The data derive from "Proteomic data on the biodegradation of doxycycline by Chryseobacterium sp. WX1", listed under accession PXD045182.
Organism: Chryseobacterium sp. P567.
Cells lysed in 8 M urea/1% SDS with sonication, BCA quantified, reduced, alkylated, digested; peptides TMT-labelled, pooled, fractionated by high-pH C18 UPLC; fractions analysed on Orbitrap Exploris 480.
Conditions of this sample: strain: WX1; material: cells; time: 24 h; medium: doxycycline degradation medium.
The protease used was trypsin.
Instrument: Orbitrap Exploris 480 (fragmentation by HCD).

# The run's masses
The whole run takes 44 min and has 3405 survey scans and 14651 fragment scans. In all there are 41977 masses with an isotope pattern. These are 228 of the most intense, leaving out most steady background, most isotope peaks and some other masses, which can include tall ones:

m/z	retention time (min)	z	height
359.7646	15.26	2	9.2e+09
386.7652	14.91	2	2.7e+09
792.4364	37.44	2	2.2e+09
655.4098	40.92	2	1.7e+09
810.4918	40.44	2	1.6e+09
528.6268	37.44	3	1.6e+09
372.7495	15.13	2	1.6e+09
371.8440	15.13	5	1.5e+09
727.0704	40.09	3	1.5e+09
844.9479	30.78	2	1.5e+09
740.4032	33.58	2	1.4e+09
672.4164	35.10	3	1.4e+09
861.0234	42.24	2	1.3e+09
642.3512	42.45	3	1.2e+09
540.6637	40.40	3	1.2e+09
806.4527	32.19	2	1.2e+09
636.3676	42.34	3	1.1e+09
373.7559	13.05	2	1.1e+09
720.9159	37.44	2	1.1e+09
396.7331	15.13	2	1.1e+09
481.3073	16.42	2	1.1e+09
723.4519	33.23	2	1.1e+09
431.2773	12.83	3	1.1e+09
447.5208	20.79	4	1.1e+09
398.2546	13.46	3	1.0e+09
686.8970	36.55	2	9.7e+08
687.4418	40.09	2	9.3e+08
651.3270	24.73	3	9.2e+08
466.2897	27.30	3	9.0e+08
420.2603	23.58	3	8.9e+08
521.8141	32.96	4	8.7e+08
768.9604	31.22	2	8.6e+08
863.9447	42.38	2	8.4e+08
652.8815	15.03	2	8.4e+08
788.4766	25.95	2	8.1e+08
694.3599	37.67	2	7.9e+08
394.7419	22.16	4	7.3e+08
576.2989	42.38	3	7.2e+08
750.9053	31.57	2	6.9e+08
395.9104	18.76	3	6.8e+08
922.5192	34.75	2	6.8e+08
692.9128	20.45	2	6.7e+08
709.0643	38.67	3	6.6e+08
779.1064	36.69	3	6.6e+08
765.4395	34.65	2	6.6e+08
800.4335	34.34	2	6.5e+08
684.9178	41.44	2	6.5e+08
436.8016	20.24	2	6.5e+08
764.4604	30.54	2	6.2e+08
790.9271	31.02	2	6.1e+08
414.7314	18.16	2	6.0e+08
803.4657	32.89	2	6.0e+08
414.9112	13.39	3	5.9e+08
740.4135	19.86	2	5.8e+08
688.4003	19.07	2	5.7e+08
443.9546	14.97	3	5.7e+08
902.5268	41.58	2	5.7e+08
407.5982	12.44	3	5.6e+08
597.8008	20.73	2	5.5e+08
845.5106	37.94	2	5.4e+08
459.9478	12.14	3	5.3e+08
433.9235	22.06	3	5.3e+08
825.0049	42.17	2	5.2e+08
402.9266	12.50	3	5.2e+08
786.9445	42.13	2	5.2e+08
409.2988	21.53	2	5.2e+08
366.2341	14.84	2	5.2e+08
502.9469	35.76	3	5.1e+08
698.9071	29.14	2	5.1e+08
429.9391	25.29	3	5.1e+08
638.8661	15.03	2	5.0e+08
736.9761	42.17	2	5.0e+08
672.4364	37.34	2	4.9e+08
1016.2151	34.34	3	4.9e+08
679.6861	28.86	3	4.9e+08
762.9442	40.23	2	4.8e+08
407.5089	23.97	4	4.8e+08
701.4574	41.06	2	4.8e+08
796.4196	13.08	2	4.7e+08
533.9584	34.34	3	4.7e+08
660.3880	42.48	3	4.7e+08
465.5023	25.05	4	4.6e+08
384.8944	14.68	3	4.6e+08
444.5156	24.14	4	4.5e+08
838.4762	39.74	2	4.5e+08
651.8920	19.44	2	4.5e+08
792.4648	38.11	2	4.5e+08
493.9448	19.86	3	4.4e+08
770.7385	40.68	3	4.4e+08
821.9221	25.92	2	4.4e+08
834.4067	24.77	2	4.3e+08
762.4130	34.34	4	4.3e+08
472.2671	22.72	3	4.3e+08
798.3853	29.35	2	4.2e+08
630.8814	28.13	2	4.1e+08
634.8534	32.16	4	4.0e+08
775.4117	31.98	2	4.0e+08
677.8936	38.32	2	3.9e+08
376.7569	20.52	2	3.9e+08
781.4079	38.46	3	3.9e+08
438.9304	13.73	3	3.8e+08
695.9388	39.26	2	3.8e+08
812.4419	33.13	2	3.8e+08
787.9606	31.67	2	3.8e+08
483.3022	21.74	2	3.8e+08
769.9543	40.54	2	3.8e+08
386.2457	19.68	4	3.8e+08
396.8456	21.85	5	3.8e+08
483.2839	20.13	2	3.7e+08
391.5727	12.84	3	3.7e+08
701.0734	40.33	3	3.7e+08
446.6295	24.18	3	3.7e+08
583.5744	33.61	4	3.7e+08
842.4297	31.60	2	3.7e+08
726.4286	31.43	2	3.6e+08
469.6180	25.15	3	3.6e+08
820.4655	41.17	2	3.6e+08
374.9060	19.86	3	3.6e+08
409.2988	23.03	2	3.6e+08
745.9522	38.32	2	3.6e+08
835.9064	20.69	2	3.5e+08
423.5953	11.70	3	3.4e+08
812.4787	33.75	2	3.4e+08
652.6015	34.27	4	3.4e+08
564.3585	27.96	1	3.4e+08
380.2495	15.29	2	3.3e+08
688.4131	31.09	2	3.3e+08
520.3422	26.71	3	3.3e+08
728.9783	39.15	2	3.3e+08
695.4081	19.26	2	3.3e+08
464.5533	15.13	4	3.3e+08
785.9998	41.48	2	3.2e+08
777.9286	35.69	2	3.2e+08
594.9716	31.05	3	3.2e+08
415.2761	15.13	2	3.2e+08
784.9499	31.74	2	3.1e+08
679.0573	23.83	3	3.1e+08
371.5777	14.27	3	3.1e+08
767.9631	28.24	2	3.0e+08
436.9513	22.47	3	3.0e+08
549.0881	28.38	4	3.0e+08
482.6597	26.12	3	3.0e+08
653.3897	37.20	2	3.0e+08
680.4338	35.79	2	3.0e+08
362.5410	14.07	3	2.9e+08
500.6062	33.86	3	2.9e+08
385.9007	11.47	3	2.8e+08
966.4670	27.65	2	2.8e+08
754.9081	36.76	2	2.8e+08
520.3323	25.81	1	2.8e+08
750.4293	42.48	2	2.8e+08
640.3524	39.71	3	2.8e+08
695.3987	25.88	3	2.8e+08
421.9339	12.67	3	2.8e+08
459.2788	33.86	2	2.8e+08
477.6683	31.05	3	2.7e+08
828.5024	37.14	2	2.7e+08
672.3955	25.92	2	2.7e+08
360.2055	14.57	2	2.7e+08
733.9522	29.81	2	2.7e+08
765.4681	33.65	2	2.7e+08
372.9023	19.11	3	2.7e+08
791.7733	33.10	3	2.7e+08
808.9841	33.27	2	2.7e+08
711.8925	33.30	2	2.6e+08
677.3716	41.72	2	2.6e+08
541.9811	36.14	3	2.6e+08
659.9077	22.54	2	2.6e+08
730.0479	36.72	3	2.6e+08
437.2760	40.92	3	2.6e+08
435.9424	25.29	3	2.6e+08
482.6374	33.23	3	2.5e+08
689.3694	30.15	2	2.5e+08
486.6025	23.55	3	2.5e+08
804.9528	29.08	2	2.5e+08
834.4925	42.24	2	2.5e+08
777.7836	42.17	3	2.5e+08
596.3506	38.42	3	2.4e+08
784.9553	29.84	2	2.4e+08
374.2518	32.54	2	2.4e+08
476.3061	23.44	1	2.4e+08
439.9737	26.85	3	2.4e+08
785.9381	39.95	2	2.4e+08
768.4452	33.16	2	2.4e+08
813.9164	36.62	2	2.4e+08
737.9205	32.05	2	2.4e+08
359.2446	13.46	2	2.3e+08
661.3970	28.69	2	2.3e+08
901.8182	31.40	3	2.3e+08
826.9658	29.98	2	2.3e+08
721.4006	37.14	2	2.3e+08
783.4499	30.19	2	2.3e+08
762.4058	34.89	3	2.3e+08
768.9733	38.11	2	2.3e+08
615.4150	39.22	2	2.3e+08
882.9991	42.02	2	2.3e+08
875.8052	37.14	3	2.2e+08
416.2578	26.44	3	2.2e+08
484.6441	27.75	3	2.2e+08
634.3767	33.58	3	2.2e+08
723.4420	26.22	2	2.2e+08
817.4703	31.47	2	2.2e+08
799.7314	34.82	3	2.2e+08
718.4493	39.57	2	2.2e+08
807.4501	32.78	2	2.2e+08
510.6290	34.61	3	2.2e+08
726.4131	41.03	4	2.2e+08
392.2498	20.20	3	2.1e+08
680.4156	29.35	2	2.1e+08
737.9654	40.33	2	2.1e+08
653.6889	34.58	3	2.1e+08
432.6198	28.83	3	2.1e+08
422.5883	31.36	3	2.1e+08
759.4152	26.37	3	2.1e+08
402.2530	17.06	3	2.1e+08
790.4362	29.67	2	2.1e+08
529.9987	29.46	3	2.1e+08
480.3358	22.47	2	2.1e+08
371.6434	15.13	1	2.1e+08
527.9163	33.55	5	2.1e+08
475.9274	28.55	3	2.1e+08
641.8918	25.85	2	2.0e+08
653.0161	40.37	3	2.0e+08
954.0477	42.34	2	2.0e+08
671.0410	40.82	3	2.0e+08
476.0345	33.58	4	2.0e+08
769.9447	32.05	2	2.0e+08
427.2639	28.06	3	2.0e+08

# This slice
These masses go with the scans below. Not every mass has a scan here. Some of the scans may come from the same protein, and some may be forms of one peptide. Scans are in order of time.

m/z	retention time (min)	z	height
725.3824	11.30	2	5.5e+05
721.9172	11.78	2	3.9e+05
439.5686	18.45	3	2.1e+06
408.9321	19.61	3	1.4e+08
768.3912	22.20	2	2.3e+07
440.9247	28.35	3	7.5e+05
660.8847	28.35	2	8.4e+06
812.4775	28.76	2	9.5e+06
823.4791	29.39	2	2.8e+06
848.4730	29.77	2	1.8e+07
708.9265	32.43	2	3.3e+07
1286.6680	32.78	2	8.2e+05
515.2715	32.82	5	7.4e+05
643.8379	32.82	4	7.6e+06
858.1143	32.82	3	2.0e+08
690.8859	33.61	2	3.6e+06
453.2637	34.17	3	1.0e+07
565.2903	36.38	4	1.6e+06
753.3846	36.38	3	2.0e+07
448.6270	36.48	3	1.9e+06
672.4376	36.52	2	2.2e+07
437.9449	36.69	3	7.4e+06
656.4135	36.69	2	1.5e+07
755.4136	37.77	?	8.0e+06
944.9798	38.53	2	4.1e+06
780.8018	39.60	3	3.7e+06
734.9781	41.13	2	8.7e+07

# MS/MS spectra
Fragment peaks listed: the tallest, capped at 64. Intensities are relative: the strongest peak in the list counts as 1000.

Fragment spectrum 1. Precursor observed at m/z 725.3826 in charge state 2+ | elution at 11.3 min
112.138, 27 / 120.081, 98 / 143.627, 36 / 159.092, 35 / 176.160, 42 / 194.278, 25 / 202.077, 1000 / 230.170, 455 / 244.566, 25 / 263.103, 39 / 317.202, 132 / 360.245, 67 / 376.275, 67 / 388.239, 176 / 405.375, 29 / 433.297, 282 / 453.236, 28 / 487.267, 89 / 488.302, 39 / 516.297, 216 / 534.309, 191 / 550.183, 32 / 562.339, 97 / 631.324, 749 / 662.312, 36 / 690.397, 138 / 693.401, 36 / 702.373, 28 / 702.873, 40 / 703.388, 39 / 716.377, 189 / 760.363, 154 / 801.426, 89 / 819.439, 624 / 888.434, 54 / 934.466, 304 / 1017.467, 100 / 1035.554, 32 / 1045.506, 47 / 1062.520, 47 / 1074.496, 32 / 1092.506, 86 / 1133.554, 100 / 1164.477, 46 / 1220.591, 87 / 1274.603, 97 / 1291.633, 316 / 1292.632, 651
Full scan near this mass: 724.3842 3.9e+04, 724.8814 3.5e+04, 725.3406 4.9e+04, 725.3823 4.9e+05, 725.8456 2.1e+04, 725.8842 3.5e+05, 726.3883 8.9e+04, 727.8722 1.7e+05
Match: [+229.1629]-SAQN[+0.9840]EQEGK[+229.1629]
Chance of being right: 0.99
Competing matches: none
Source protein: Tetratricopeptide repeat protein (EU348_18265, A0A411DRL9, Chryseobacterium indologenes)
Marked peaks: 230.170 (cleaved tag); 317.202 (b1); 360.245 (a2); 376.275 (y1); 388.239 (b2); 433.297 (y2); 488.302 (a3); 516.297 (b3); 562.339 (y3); 631.324 (b4); 690.397 (y4); 716.377 (p-18^2); 760.363 (b5); 801.426 (y5-18); 819.439 (y5); 934.466 (y6); 1017.467 (b7); 1045.506 (y7-17); 1062.520 (y7); 1074.496 (b8); 1133.554 (y8)

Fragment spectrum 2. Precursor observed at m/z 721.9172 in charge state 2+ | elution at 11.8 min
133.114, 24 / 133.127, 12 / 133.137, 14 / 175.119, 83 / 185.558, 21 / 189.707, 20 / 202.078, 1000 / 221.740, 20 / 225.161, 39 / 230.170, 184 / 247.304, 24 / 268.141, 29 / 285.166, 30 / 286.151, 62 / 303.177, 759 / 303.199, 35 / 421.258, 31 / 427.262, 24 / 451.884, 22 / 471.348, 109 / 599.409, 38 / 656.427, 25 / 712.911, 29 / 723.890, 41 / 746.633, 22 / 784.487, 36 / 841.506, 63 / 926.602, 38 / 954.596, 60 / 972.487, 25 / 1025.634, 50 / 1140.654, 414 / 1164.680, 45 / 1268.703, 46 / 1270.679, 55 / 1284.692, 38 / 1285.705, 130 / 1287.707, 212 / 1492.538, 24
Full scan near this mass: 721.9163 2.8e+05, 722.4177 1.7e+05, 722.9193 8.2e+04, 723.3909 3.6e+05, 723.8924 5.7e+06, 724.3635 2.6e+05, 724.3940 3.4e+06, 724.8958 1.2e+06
Match: K[+229.1629]LQGQGIADQR
Chance of being right: 0.70
Competing matches: [+229.1629]-KLQGQGIADQR - 0.30
Source protein: SPFH domain-containing protein (EG352_05810, A0A1Z3W1Q7, Chryseobacterium indologenes)
Marked peaks (top candidate): 175.119 (y1); 230.170 (cleaved tag); 285.166 (y2-18); 286.151 (y2-17); 303.177 (y2); 421.258 (b6^2); 471.348 (b2); 599.409 (b3); 656.427 (b4); 712.911 (p-18^2); 784.487 (b5); 841.506 (b6); 926.602 (a7); 954.596 (b7); 972.487 (y9); 1025.634 (b8); 1140.654 (b9); 1268.703 (b10)

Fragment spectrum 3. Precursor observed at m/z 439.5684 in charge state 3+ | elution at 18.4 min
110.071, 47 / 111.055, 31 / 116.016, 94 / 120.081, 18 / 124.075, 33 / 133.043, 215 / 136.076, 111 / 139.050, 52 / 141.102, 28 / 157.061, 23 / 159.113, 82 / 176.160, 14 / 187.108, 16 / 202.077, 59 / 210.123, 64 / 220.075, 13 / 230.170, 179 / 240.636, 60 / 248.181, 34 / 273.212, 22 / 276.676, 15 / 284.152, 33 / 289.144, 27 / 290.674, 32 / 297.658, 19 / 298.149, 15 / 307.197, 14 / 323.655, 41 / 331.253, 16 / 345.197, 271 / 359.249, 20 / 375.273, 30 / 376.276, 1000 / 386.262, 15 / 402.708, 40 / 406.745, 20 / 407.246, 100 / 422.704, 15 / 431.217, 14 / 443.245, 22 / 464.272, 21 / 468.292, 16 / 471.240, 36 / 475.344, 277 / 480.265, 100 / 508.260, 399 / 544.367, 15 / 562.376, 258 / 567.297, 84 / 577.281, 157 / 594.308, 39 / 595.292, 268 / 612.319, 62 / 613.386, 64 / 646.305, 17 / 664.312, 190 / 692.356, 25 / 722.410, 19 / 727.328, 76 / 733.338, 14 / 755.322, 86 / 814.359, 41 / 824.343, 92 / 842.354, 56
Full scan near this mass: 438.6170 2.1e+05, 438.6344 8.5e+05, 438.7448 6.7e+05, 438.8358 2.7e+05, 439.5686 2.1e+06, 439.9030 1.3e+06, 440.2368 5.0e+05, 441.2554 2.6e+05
Match: [+229.1629]-DYSC[+57.0215]SVK[+229.1629]
Chance of being right: 0.99
Competing matches: none
Source protein: NAD(P)/FAD-dependent oxidoreductase (EU348_12960, A0A411DNY6, Chryseobacterium indologenes)
Marked peaks: 133.043 (Imm-C(cam)); 136.076 (Imm-Y); 159.113 (internal-SV-28); 187.108 (internal-SV); 230.170 (cleaved tag); 345.197 (b1); 359.249 (y1-17); 376.276 (y1); 475.344 (y2); 480.265 (a2); 508.260 (b2); 544.367 (y3-18); 562.376 (y3); 567.297 (a3); 577.281 (b3-18); 595.292 (b3); 722.410 (y4); 727.328 (a4); 755.322 (b4); 814.359 (a5); 824.343 (b5-18); 842.354 (b5)

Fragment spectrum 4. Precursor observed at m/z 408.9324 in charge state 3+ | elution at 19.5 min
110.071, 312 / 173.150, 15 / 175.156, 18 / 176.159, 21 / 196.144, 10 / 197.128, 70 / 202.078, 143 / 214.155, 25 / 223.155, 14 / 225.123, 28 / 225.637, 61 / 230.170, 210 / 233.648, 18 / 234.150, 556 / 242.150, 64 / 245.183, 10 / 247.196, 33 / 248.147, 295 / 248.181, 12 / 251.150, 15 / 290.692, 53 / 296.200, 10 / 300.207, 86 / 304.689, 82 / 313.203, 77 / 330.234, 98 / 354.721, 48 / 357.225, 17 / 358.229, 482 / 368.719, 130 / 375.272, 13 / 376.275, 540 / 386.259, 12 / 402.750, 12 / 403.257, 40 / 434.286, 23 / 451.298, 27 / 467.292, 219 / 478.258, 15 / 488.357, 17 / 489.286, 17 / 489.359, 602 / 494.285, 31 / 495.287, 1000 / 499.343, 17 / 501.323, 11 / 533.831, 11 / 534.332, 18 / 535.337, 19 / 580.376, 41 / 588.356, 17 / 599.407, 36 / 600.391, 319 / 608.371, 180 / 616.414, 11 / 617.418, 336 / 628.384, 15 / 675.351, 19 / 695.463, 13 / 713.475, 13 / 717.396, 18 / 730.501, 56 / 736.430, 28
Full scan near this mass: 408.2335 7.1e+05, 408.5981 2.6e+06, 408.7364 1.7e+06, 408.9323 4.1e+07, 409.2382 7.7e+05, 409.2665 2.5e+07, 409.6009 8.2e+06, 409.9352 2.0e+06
Match: [+229.1629]-HAGLQLK[+229.1629]
Chance of being right: 0.90
Competing matches: none
Source protein: a variant or close relative of SPFH domain-containing protein (EG352_05810, A0A1Z3W1Q7, Chryseobacterium indologenes)
Marked peaks: 110.071 (Imm-H); 214.155 (internal-LQ-28); 230.170 (cleaved tag); 242.150 (internal-LQ); 245.183 (y2^2); 248.147 (b3^2); 304.689 (b4^2); 368.719 (b5^2); 376.275 (y1); 403.257 (p-17^3); 467.292 (a3); 489.359 (y2); 495.287 (b3); 580.376 (a4); 599.407 (y3-18); 600.391 (y3-17); 608.371 (b4); 617.418 (y3); 713.475 (y4-17); 730.501 (y4); 736.430 (b5)

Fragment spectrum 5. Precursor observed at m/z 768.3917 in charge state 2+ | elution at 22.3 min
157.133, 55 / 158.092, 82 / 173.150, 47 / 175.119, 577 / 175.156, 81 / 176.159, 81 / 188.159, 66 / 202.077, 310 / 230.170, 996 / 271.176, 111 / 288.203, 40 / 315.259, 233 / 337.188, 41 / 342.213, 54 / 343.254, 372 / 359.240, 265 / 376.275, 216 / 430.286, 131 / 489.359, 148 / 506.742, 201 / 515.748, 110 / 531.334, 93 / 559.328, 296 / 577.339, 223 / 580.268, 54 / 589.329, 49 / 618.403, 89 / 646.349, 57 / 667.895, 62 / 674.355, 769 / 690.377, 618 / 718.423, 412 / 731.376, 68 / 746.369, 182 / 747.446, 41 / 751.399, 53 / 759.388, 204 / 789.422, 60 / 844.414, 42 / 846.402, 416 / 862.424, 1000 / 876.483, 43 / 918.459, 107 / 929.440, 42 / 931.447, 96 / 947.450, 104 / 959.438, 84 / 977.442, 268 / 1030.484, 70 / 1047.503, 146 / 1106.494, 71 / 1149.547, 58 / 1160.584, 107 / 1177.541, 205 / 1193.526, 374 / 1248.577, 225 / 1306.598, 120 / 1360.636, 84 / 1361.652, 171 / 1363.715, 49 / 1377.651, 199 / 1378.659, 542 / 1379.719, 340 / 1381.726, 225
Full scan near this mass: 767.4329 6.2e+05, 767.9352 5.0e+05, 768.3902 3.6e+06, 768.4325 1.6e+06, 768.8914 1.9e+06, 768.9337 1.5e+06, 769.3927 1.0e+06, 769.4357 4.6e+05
Match: [+229.1629]-LSEN[+0.9840]GDTTEALR
Chance of being right: 0.99
Competing matches: none
Source protein: NAD(P)/FAD-dependent oxidoreductase (EU348_12960, A0A411DNY6, Chryseobacterium indologenes)
Marked peaks: 158.092 (y1-17); 175.119 (y1); 230.170 (cleaved tag); 271.176 (y2-17); 288.203 (y2); 315.259 (a1); 342.213 (y3-17); 343.254 (b1); 359.240 (y3); 430.286 (b2); 531.334 (a3); 559.328 (b3); 589.329 (y5); 674.355 (b4); 690.377 (y6); 731.376 (b5); 759.388 (p-18^2); 844.414 (y8-18); 846.402 (b6); 862.424 (y8); 929.440 (b7-18); 947.450 (b7); 959.438 (y9-18); 1030.484 (b8-18); 1106.494 (y10); 1149.547 (a9); 1177.541 (b9); 1193.526 (y11); 1248.577 (b10); 1361.652 (b11)

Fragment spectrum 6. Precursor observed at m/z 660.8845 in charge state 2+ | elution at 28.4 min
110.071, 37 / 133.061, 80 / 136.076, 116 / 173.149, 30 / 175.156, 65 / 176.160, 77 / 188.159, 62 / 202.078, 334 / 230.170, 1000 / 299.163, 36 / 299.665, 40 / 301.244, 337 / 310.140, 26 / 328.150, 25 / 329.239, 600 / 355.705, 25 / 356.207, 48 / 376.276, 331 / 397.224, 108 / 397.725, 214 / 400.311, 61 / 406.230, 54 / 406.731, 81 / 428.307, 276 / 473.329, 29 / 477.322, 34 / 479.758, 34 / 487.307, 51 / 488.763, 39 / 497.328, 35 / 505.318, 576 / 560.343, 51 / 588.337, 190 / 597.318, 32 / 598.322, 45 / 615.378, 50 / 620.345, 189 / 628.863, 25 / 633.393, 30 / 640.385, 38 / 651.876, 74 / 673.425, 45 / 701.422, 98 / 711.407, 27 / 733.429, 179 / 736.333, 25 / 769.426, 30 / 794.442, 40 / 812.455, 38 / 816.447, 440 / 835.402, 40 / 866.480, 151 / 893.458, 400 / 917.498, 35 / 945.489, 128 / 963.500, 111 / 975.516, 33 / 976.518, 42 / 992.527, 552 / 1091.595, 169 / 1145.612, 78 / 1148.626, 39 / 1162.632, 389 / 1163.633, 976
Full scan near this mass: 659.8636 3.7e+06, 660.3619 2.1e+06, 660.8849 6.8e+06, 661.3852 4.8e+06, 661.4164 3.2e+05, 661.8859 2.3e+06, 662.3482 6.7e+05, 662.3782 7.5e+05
Match: [+229.1629]-VVC[+57.0215]LDEK[+229.1629]
Chance of being right: 0.99
Competing matches: none
Source protein: RNA-binding transcriptional accessory protein (EG352_05060, A0AAD0YU47, Chryseobacterium indologenes)
Marked peaks: 230.170 (cleaved tag); 301.244 (a1); 329.239 (b1); 376.276 (y1); 400.311 (a2); 428.307 (b2); 487.307 (y2-18); 505.318 (y2); 560.343 (a3); 588.337 (b3); 620.345 (y3); 651.876 (p-18^2); 673.425 (a4); 701.422 (b4); 733.429 (y4); 816.447 (b5); 893.458 (y5); 917.498 (a6); 945.489 (b6); 992.527 (y6)

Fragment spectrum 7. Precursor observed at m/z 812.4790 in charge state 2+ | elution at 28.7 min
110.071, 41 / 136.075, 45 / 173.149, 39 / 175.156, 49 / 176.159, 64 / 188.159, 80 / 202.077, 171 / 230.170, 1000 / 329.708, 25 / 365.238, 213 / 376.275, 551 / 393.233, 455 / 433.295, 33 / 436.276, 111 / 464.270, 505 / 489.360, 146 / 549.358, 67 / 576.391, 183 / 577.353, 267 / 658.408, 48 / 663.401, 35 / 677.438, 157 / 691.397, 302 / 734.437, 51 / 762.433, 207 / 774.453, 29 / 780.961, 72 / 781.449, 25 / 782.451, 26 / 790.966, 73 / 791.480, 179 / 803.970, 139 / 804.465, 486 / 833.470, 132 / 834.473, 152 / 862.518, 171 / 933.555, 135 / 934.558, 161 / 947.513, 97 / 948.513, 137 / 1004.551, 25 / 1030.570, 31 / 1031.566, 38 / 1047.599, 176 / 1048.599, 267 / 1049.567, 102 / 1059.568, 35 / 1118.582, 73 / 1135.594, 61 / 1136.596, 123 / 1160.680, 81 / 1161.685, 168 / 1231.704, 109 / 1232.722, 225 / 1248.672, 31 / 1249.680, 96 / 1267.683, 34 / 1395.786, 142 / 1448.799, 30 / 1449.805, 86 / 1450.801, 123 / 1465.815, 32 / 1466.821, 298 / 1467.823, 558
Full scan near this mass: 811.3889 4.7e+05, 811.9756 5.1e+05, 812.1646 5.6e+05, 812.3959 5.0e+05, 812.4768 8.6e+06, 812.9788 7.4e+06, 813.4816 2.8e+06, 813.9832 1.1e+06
Match: [+229.1629]-YALNAANTSIK[+229.1629]
Chance of being right: 0.99
Competing matches: none
Source protein: Beta-lactamase (EG352_15840, A0AAD0YYF0, Chryseobacterium indologenes)
Marked peaks: 136.075 (Imm-Y); 230.170 (cleaved tag); 365.238 (a1); 376.275 (y1); 393.233 (b1); 436.276 (a2); 464.270 (b2); 489.360 (y2); 549.358 (a3); 576.391 (y3); 577.353 (b3); 663.401 (a4); 677.438 (y4); 691.397 (b4); 734.437 (a5); 762.433 (b5); 774.453 (y5-17); 791.480 (y5); 803.970 (p-17^2); 833.470 (b6); 862.518 (y6); 933.555 (y7); 947.513 (b7); 1047.599 (y8); 1135.594 (b9); 1160.680 (y9); 1248.672 (b10)

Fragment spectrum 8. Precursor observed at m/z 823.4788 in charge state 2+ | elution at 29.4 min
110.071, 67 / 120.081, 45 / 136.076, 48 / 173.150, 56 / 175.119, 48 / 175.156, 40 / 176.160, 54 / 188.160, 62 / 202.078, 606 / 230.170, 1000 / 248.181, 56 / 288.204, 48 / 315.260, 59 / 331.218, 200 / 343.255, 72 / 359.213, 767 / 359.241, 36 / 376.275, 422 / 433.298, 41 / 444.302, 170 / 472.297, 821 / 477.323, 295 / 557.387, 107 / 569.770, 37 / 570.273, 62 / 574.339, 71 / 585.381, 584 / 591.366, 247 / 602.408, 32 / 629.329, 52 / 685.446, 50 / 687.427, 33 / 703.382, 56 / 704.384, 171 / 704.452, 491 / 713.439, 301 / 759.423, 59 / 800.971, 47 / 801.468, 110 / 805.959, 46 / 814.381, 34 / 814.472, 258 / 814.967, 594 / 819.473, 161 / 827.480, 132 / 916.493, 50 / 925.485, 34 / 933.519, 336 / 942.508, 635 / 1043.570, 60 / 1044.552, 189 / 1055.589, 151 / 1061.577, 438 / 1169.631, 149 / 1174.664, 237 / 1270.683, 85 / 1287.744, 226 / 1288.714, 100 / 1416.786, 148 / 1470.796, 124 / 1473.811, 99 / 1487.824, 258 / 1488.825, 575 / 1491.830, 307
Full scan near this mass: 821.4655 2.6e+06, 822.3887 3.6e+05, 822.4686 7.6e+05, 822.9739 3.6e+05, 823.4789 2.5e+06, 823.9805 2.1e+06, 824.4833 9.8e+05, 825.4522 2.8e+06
Match: [+229.1629]-ELIQNDLNTK[+229.1629]
Chance of being right: 0.99
Competing matches: none
Source protein: Lipid-A-disaccharide synthase (EU348_02065, A0A411DI20, Chryseobacterium indologenes)
Marked peaks: 230.170 (cleaved tag); 331.218 (a1); 359.213 (b1); 376.275 (y1); 444.302 (a2); 472.297 (b2); 477.323 (y2); 557.387 (a3); 574.339 (y3-17); 585.381 (b3); 591.366 (y3); 685.446 (a4); 687.427 (y4-17); 704.452 (y4); 713.439 (b4); 801.468 (y5-18); 814.472 (p-18^2); 814.967 (p-17^2); 819.473 (y5); 827.480 (b5); 916.493 (y6-17); 925.485 (b6-17); 933.519 (y6); 942.508 (b6); 1043.570 (y7-18); 1044.552 (y7-17); 1055.589 (b7); 1061.577 (y7); 1169.631 (b8); 1174.664 (y8); 1270.683 (b9); 1287.744 (y9)

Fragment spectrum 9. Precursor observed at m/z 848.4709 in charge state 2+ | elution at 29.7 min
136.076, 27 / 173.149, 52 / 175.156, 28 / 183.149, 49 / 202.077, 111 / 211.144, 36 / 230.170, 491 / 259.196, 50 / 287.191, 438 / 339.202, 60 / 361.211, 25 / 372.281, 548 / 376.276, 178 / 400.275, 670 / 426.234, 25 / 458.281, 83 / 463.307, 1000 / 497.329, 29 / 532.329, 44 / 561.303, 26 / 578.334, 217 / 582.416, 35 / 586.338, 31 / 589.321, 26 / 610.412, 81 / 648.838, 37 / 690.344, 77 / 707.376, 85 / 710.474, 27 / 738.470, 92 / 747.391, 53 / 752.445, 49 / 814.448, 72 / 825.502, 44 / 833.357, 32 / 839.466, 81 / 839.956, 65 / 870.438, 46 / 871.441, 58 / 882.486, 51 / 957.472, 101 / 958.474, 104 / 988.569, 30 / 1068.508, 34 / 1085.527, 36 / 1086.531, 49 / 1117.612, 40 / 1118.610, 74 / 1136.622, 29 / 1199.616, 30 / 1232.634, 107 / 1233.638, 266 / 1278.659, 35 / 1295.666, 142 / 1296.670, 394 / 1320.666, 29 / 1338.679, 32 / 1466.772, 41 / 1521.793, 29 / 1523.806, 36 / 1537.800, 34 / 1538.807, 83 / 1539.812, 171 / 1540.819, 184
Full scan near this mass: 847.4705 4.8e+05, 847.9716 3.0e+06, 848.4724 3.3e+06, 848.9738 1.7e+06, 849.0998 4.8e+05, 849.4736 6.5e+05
Match: [+229.1629]-LDQLDQSYQK[+229.1629]
Chance of being right: 0.90
Competing matches: none
Source protein: TerD family protein (EU348_05440, A0A411DJW9, Chryseobacterium indologenes)
Marked peaks: 136.076 (Imm-Y); 230.170 (cleaved tag); 376.276 (y1); 458.281 (b2); 586.338 (b3); 814.448 (b5); 839.466 (p-18^2); 839.956 (p-17^2); 882.486 (y5); 1320.666 (b9)

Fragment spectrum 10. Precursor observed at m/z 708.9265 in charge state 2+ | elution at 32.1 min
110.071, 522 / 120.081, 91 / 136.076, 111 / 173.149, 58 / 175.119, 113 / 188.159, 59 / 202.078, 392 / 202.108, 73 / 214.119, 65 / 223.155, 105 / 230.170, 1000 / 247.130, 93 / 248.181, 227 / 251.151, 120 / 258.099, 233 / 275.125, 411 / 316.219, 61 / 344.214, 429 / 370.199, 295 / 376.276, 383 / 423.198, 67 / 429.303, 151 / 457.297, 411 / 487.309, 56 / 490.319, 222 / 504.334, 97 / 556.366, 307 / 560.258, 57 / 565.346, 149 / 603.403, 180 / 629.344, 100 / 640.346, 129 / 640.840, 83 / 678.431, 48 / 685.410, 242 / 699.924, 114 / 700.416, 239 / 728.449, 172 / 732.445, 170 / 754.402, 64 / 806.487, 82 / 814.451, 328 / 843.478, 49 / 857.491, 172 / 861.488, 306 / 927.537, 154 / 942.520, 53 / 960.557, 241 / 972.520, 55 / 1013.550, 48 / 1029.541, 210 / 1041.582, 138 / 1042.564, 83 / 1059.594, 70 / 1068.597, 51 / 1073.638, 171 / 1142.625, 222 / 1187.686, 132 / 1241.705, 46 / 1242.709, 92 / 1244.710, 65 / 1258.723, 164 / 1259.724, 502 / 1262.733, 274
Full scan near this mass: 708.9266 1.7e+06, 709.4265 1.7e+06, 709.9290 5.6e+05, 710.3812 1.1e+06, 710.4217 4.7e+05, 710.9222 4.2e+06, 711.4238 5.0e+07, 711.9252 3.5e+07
Match: [+229.1629]-NLVEELNK[+229.1629]
Chance of being right: 0.99
Competing matches: none
Source protein: Lipid-A-disaccharide synthase (EU348_02065, A0A411DI20, Chryseobacterium indologenes)
Marked peaks: 230.170 (cleaved tag); 316.219 (a1); 344.214 (b1); 376.276 (y1); 429.303 (a2); 457.297 (b2); 490.319 (y2); 556.366 (b3); 603.403 (y3); 685.410 (b4); 699.924 (p-18^2); 700.416 (p-17^2); 732.445 (y4); 814.451 (b5); 843.478 (y5-18); 861.488 (y5); 927.537 (b6); 960.557 (y6); 1041.582 (b7); 1073.638 (y7)

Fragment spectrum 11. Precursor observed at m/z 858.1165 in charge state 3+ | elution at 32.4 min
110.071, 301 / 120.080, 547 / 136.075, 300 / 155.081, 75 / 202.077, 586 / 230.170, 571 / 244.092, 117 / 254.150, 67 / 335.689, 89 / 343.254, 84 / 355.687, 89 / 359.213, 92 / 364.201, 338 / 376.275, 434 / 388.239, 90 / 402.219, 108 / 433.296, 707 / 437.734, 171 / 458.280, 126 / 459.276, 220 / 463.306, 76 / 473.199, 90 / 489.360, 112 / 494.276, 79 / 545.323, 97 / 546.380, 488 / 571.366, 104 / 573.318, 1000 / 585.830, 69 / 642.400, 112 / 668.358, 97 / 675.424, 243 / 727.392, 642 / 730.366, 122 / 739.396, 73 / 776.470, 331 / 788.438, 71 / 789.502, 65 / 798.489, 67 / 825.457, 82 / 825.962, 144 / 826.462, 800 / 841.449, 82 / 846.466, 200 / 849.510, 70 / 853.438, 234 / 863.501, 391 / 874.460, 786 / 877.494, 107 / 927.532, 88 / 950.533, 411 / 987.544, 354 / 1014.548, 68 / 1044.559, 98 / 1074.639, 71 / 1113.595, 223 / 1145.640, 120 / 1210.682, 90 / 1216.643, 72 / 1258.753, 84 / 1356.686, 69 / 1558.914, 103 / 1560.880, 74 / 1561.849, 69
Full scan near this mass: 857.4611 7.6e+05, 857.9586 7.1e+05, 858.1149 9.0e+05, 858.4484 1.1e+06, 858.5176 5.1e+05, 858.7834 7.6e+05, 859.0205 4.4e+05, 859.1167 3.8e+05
Match: [+229.1629]-SAANPGFIGTANEYSSTEIGK[+229.1629]
Chance of being right: 0.99
Competing matches: none
Source protein: Tetratricopeptide repeat protein (EU348_18265, A0A411DRL9, Chryseobacterium indologenes)
Marked peaks: 120.080 (Imm-F); 136.075 (Imm-Y); 155.081 (internal-PG); 230.170 (cleaved tag); 244.092 (internal-NE); 376.275 (y1); 388.239 (b2); 433.296 (y2); 459.276 (b3); 545.323 (a4); 546.380 (y3); 573.318 (b4); 675.424 (y4); 727.392 (b6); 776.470 (y5); 846.466 (a7); 863.501 (y6); 874.460 (b7); 950.533 (y7); 987.544 (b8); 1044.559 (b9); 1113.595 (y8); 1216.643 (b11); 1356.686 (y10)
Likely co-fragmented peptide: [+229.1629]-GAYFANPC[+57.0215]YVQIHPTC[+57.0215]IPVHGTQQSK[+229.1629], charge 4, m/z 858.69; its peaks: 463.306 (y2); 668.358 (b4); 739.396 (b5); 853.438 (b6); 877.494 (y6); 1014.548 (y7)

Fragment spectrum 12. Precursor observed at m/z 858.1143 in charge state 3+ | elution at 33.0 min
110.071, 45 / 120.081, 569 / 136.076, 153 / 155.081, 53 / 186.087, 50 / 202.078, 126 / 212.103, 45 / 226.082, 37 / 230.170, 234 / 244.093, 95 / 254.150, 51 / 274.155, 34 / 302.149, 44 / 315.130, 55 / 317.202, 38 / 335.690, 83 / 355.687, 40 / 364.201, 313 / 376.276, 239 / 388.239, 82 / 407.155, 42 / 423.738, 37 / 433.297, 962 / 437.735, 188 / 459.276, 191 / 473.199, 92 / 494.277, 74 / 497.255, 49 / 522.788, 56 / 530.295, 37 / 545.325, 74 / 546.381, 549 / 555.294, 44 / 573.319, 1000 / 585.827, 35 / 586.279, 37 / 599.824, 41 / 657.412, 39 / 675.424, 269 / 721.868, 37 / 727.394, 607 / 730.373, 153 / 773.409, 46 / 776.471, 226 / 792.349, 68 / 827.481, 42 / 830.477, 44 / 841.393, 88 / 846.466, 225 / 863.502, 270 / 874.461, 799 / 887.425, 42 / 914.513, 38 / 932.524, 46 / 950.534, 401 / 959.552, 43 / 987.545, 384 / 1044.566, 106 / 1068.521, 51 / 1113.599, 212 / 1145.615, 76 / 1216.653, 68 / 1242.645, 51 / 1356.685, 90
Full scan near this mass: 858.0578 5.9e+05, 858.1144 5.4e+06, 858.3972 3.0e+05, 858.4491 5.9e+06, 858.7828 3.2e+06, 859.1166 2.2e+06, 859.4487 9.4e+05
The same precursor as scan 11. Shared peaks include that scan's y2, y3, y4, y5, y6, y7, y8 and y10.
Match: [+229.1629]-SAANPGFIGTANEYSSTEIGK[+229.1629]
Chance of being right: 0.99
Competing matches: none
Source protein: Tetratricopeptide repeat protein (EU348_18265, A0A411DRL9, Chryseobacterium indologenes)
Marked peaks: 120.081 (Imm-F); 136.076 (Imm-Y); 155.081 (internal-PG); 186.087 (internal-AN); 212.103 (internal-NP); 226.082 (internal-NE-18); 230.170 (cleaved tag); 244.093 (internal-NE); 302.149 (internal-PGF); 315.130 (internal-ANE); 317.202 (b1); 376.276 (y1); 388.239 (b2); 407.155 (internal-NEY); 423.738 (y6-17^2); 433.297 (y2); 459.276 (b3); 545.325 (a4); 546.381 (y3); 573.319 (b4); 657.412 (y4-18); 675.424 (y4); 727.394 (b6); 776.471 (y5); 846.466 (a7); 863.502 (y6); 874.461 (b7); 932.524 (y7-18); 950.534 (y7); 959.552 (a8); 987.545 (b8); 1044.566 (b9); 1113.599 (y8); 1145.615 (b10); 1216.653 (b11); 1242.645 (y9); 1356.685 (y10)

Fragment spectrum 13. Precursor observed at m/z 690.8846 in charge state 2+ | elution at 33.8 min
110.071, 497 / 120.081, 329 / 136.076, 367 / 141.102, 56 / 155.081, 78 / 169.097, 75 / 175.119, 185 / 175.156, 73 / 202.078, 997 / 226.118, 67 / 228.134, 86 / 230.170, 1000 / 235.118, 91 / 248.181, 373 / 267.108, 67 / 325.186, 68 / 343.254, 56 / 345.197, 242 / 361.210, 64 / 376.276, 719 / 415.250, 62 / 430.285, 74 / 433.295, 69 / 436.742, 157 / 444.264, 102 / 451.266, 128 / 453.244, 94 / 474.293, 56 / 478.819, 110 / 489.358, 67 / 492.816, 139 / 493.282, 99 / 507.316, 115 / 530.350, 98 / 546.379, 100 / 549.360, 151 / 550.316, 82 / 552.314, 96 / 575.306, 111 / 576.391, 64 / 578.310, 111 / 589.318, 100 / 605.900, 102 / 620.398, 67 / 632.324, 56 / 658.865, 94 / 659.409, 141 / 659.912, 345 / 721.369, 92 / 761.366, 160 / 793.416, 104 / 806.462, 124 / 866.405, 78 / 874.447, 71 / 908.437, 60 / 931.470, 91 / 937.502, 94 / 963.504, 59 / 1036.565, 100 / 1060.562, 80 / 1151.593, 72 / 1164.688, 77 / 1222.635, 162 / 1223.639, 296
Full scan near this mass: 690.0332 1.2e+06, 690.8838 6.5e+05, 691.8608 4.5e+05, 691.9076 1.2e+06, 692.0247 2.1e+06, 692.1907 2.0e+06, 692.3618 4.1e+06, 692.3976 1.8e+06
Match: [+229.1629]-DVMGEIMK[+229.1629]
Chance of being right: 0.99
Competing matches: none
Source protein: MarR family transcriptional regulator (EU348_21960, A0A411DU50, Chryseobacterium indologenes)
Marked peaks: 230.170 (cleaved tag); 345.197 (b1); 376.276 (y1); 444.264 (b2); 507.316 (y2); 575.306 (b3); 620.398 (y3); 632.324 (b4); 761.366 (b5); 806.462 (y5); 874.447 (b6); 937.502 (y6); 1036.565 (y7)

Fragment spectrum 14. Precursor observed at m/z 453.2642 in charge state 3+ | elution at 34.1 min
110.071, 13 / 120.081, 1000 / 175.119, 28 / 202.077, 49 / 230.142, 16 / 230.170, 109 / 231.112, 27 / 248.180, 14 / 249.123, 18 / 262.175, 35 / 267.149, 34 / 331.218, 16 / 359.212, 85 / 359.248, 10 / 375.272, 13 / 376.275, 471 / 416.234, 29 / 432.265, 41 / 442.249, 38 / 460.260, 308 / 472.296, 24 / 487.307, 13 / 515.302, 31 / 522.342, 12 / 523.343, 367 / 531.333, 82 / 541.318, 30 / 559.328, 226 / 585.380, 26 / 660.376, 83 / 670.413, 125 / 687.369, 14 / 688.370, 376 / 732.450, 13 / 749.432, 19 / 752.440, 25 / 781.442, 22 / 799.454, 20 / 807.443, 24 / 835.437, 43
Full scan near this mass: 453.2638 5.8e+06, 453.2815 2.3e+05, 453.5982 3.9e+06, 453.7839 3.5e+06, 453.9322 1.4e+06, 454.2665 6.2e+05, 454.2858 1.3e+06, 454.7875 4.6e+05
Match: [+229.1629]-ETVEFFK[+229.1629]
Chance of being right: 0.99
Competing matches: none
Source protein: Tetratricopeptide repeat protein (EU348_18265, A0A411DRL9, Chryseobacterium indologenes)
Marked peaks: 120.081 (Imm-F); 230.170 (cleaved tag); 262.175 (y2^2); 331.218 (a1); 359.212 (b1); 359.248 (y1-17); 376.275 (y1); 432.265 (a2); 442.249 (b2-18); 460.260 (b2); 523.343 (y2); 531.333 (a3); 541.318 (b3-18); 559.328 (b3); 660.376 (a4); 670.413 (y3); 688.370 (b4); 781.442 (y4-18); 799.454 (y4); 807.443 (a5); 835.437 (b5)

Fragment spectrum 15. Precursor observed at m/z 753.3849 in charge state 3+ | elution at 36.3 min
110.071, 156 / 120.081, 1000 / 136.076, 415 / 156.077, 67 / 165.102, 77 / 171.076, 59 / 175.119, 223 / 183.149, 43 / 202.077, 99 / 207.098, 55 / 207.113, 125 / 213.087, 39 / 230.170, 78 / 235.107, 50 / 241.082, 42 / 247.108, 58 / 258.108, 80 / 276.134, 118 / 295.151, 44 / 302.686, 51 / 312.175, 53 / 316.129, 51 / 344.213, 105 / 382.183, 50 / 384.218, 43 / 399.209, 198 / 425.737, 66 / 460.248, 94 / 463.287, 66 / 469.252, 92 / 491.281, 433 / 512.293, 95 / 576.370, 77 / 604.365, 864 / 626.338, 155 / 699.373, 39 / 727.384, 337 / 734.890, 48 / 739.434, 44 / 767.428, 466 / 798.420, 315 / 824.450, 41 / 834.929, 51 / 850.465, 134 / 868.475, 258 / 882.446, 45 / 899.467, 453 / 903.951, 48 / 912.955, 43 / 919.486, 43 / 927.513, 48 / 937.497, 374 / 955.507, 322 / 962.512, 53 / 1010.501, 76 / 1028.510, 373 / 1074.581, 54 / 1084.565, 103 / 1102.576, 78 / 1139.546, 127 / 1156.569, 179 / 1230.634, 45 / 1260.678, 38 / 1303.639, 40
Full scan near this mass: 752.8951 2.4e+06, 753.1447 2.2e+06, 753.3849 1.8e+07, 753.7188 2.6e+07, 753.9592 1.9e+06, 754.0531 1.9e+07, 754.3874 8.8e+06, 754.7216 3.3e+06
Match: [+229.1629]-NFIYTSFQETATNISHR
Chance of being right: 0.99
Competing matches: none
Source protein: Acyl-ACP desaturase (EG352_01820, A0A1Z3W039, Chryseobacterium indologenes)
Marked peaks: 110.071 (Imm-H); 120.081 (Imm-F); 136.076 (Imm-Y); 175.119 (y1); 207.113 (internal-SF-28); 230.170 (cleaved tag); 235.107 (internal-SF); 258.108 (internal-QE); 276.134 (internal-FQ); 295.151 (y2-17); 312.175 (y2); 344.213 (b1); 382.183 (y3-17); 399.209 (y3); 463.287 (a2); 491.281 (b2); 512.293 (y4); 576.370 (a3); 604.365 (b3); 626.338 (y5); 727.384 (y6); 739.434 (a4); 767.428 (b4); 798.420 (y7); 850.465 (b5-18); 868.475 (b5); 882.446 (y8-17); 899.467 (y8); 927.513 (a6); 937.497 (b6-18); 955.507 (b6); 1010.501 (y9-18); 1028.510 (y9); 1074.581 (a7); 1084.565 (b7-18); 1102.576 (b7); 1139.546 (y10-17); 1156.569 (y10); 1230.634 (b8); 1303.639 (y11)

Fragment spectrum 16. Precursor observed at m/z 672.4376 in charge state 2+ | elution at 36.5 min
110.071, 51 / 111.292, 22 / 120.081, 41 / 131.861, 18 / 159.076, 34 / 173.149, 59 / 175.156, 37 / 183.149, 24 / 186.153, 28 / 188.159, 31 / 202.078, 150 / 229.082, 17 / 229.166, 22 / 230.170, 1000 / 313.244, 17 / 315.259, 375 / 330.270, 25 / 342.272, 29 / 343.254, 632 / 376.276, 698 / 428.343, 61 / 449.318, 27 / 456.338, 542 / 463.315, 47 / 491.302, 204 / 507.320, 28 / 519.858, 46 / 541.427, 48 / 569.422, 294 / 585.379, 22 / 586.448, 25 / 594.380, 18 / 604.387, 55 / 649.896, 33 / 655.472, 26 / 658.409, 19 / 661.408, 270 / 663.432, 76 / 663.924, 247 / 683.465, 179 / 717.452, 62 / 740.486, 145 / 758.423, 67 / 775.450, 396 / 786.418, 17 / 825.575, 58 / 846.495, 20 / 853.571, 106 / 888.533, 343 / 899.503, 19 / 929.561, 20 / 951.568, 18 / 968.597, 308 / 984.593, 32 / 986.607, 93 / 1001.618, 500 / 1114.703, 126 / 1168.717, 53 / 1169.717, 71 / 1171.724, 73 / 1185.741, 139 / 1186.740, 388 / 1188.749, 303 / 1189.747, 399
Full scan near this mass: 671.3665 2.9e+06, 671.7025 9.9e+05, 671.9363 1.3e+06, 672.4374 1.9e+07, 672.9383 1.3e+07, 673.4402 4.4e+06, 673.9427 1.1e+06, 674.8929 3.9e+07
Match: [+229.1629]-ILLNGIDK[+229.1629]
Chance of being right: 0.90
Competing matches: [+229.1629]-LLLNGIDK[+229.1629] - 0.10
Source protein: DUF4197 family protein (EU348_03045, A0A411DIJ7, Chryseobacterium indologenes)
Marked peaks (top candidate): 230.170 (cleaved tag); 315.259 (a1); 343.254 (b1); 376.276 (y1); 428.343 (a2); 456.338 (b2); 491.302 (y2); 541.427 (a3); 569.422 (b3); 604.387 (y3); 655.472 (a4); 661.408 (y4); 663.432 (p-18^2); 663.924 (p-17^2); 683.465 (b4); 740.486 (b5); 758.423 (y5-17); 775.450 (y5); 825.575 (a6); 853.571 (b6); 888.533 (y6); 951.568 (b7-17); 968.597 (b7); 984.593 (y7-17); 1001.618 (y7)

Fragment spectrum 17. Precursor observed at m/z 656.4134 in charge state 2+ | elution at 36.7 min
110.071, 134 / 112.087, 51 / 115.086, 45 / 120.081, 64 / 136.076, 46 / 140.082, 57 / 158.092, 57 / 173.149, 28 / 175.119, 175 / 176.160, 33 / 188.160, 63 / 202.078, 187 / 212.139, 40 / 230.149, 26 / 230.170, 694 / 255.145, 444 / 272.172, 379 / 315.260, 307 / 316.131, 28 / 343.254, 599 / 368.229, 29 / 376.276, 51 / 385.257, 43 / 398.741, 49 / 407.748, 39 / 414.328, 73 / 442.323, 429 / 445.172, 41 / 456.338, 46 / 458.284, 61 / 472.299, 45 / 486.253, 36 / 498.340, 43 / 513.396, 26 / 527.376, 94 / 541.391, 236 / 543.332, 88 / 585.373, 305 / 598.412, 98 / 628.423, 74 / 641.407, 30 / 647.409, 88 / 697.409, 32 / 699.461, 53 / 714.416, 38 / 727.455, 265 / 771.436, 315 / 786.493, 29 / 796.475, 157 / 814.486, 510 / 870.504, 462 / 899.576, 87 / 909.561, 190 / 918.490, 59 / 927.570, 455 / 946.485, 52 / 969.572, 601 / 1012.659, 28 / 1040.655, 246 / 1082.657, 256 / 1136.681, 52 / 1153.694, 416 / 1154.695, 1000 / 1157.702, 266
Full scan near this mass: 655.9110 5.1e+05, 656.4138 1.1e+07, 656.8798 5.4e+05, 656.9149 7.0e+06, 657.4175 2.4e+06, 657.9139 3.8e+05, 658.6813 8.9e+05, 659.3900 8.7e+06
Match: [+229.1629]-LVVGESLIPR
Chance of being right: 0.99
Competing matches: none
Source protein: NAD(P)/FAD-dependent oxidoreductase (EU348_12960, A0A411DNY6, Chryseobacterium indologenes)
Marked peaks: 112.087 (Imm-R-17); 158.092 (y1-17); 175.119 (y1); 230.170 (cleaved tag); 255.145 (y2-17); 272.172 (y2); 315.260 (a1); 343.254 (b1); 368.229 (y3-17); 385.257 (y3); 414.328 (a2); 442.323 (b2); 498.340 (y4); 513.396 (a3); 541.391 (b3); 585.373 (y5); 598.412 (b4); 647.409 (p-18^2); 699.461 (a5); 714.416 (y6); 727.455 (b5); 771.436 (y7); 786.493 (a6); 796.475 (b6-18); 814.486 (b6); 870.504 (y8); 899.576 (a7); 909.561 (b7-18); 927.570 (b7); 969.572 (y9); 1012.659 (a8); 1040.655 (b8)

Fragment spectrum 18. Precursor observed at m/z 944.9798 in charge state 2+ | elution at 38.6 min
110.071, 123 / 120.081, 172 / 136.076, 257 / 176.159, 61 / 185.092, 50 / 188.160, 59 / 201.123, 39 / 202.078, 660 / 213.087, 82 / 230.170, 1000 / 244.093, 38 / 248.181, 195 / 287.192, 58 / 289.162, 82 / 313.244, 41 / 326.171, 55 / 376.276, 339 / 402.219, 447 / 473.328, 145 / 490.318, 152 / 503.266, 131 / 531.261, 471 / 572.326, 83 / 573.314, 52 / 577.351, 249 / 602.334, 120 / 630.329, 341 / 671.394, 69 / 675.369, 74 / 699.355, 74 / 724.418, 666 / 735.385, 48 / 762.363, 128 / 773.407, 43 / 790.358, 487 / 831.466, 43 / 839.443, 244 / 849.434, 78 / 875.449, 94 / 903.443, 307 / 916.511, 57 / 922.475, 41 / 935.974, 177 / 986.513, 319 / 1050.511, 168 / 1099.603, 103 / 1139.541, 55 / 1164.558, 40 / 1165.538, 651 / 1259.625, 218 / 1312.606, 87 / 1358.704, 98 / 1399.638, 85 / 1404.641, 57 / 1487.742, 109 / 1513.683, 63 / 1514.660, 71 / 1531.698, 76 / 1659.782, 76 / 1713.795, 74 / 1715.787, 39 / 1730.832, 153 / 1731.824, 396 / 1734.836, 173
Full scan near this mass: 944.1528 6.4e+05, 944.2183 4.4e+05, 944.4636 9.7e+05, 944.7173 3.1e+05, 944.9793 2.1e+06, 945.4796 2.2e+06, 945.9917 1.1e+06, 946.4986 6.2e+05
Match: [+229.1629]-GDEVC[+57.0215]IFDFSNK[+229.1629]
Chance of being right: 0.99
Competing matches: none
Source protein: a variant or close relative of NAD(P)/FAD-dependent oxidoreductase (EU348_12960, A0A411DNY6, Chryseobacterium indologenes)
Marked peaks: 120.081 (Imm-F); 230.170 (cleaved tag); 287.192 (b1); 376.276 (y1); 402.219 (b2); 490.318 (y2); 503.266 (a3); 531.261 (b3); 577.351 (y3); 602.334 (a4); 630.329 (b4); 724.418 (y4); 762.363 (a5); 790.358 (b5); 839.443 (y5); 875.449 (a6); 903.443 (b6); 935.974 (p-18^2); 986.513 (y6); 1050.511 (b7); 1099.603 (y7); 1165.538 (b8); 1259.625 (y8); 1312.606 (b9); 1358.704 (y9); 1399.638 (b10); 1487.742 (y10); 1513.683 (b11)

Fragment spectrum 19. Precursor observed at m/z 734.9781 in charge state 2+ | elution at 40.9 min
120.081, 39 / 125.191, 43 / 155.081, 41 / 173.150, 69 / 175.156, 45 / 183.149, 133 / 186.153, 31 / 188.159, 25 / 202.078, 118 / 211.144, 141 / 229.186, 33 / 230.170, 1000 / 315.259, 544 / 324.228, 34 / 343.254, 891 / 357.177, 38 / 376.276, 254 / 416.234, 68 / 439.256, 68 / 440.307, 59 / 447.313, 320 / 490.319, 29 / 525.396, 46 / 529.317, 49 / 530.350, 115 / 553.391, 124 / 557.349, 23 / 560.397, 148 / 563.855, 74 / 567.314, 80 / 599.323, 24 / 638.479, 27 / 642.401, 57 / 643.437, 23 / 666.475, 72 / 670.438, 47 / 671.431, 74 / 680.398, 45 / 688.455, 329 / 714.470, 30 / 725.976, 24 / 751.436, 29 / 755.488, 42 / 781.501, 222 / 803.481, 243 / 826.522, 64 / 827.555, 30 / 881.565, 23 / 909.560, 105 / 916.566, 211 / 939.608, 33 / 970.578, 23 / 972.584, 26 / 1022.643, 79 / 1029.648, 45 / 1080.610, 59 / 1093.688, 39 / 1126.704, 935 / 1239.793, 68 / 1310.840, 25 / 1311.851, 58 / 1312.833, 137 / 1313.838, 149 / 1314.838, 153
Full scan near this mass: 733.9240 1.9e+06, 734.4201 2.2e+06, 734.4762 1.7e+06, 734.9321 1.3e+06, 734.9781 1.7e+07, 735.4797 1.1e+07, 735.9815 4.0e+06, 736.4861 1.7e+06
Match: [+229.1629]-LPIIDQIAK[+229.1629]
Chance of being right: 0.99
Competing matches: none
Source protein: SPFH domain-containing protein (EG352_05810, A0A1Z3W1Q7, Chryseobacterium indologenes)
Marked peaks: 183.149 (internal-PI-28); 211.144 (internal-PI); 230.170 (cleaved tag); 315.259 (a1); 324.228 (internal-PII); 343.254 (b1); 357.177 (internal-IDQ); 376.276 (y1); 439.256 (internal-PIID); 440.307 (b2); 447.313 (y2); 525.396 (a3); 553.391 (b3); 560.397 (y3); 563.855 (y8^2); 567.314 (internal-PIIDQ); 638.479 (a4); 666.475 (b4); 671.431 (y4-17); 680.398 (internal-PIIDQI); 688.455 (y4); 725.976 (p-18^2); 781.501 (b5); 803.481 (y5); 881.565 (a6); 909.560 (b6); 916.566 (y6); 1022.643 (b7); 1029.648 (y7); 1093.688 (b8); 1126.704 (y8)

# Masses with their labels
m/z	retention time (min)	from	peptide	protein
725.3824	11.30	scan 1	[+229.1629]-SAQN[+0.9840]EQEGK[+229.1629]	Tetratricopeptide repeat protein (A0A411DRL9)
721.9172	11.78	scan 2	K[+229.1629]LQGQGIADQR (site uncertain)	SPFH domain-containing protein (A0A1Z3W1Q7)
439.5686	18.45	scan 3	[+229.1629]-DYSC[+57.0215]SVK[+229.1629]	NAD(P)/FAD-dependent oxidoreductase (A0A411DNY6)
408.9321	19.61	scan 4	[+229.1629]-HAGLQLK[+229.1629]	a variant or close relative of SPFH domain-containing protein (A0A1Z3W1Q7)
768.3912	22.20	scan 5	[+229.1629]-LSEN[+0.9840]GDTTEALR	NAD(P)/FAD-dependent oxidoreductase (A0A411DNY6)
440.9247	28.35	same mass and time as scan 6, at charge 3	[+229.1629]-VVC[+57.0215]LDEK[+229.1629]	RNA-binding transcriptional accessory protein (A0AAD0YU47)
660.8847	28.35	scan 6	[+229.1629]-VVC[+57.0215]LDEK[+229.1629]	RNA-binding transcriptional accessory protein (A0AAD0YU47)
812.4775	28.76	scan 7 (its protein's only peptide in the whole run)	[+229.1629]-YALNAANTSIK[+229.1629]	Beta-lactamase (A0AAD0YYF0) (rests on one peptide)
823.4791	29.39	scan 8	[+229.1629]-ELIQNDLNTK[+229.1629]	Lipid-A-disaccharide synthase (A0A411DI20)
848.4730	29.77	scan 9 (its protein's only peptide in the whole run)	[+229.1629]-LDQLDQSYQK[+229.1629]	TerD family protein (A0A411DJW9) (rests on one peptide)
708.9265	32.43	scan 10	[+229.1629]-NLVEELNK[+229.1629]	Lipid-A-disaccharide synthase (A0A411DI20)
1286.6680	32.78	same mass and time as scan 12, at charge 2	[+229.1629]-SAANPGFIGTANEYSSTEIGK[+229.1629]	Tetratricopeptide repeat protein (A0A411DRL9)
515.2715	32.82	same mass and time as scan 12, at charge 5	[+229.1629]-SAANPGFIGTANEYSSTEIGK[+229.1629]	Tetratricopeptide repeat protein (A0A411DRL9)
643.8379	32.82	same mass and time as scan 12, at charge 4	[+229.1629]-SAANPGFIGTANEYSSTEIGK[+229.1629]	Tetratricopeptide repeat protein (A0A411DRL9)
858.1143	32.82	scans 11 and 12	[+229.1629]-SAANPGFIGTANEYSSTEIGK[+229.1629]	Tetratricopeptide repeat protein (A0A411DRL9)
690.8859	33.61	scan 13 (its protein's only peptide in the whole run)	[+229.1629]-DVMGEIMK[+229.1629]	MarR family transcriptional regulator (A0A411DU50) (rests on one peptide)
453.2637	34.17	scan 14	[+229.1629]-ETVEFFK[+229.1629]	Tetratricopeptide repeat protein (A0A411DRL9)
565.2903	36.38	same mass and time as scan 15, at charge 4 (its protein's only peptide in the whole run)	[+229.1629]-NFIYTSFQETATNISHR	Acyl-ACP desaturase (A0A1Z3W039) (rests on one peptide)
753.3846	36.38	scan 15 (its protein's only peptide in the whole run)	[+229.1629]-NFIYTSFQETATNISHR	Acyl-ACP desaturase (A0A1Z3W039) (rests on one peptide)
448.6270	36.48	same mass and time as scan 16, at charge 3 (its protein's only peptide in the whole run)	[+229.1629]-ILLNGIDK[+229.1629]	DUF4197 family protein (A0A411DIJ7) (rests on one peptide)
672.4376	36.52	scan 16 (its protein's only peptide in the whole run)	[+229.1629]-ILLNGIDK[+229.1629]	DUF4197 family protein (A0A411DIJ7) (rests on one peptide)
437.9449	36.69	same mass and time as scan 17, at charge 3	[+229.1629]-LVVGESLIPR	NAD(P)/FAD-dependent oxidoreductase (A0A411DNY6)
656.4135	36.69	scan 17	[+229.1629]-LVVGESLIPR	NAD(P)/FAD-dependent oxidoreductase (A0A411DNY6)
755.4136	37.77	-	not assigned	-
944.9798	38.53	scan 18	[+229.1629]-GDEVC[+57.0215]IFDFSNK[+229.1629]	a variant or close relative of NAD(P)/FAD-dependent oxidoreductase (A0A411DNY6)
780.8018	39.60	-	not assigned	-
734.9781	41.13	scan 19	[+229.1629]-LPIIDQIAK[+229.1629]	SPFH domain-containing protein (A0A1Z3W1Q7)

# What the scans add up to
- Scans 1, 11, 12 and 14: 3 peptides of Tetratricopeptide repeat protein (EU348_18265, A0A411DRL9, Chryseobacterium indologenes). These scans cover residues 7-22 and 95-115 of its 235 residues.
- Scans 2, 4 and 19: 3 peptides of SPFH domain-containing protein (EG352_05810, A0A1Z3W1Q7, Chryseobacterium indologenes) or of its close relatives.
- Scans 3, 5, 17 and 18: 4 peptides of NAD(P)/FAD-dependent oxidoreductase (EU348_12960, A0A411DNY6, Chryseobacterium indologenes) or of its close relatives.
- Scans 8 and 10: 2 peptides of Lipid-A-disaccharide synthase (EU348_02065, A0A411DI20, Chryseobacterium indologenes). These scans cover residues 313-330 of its 367 residues.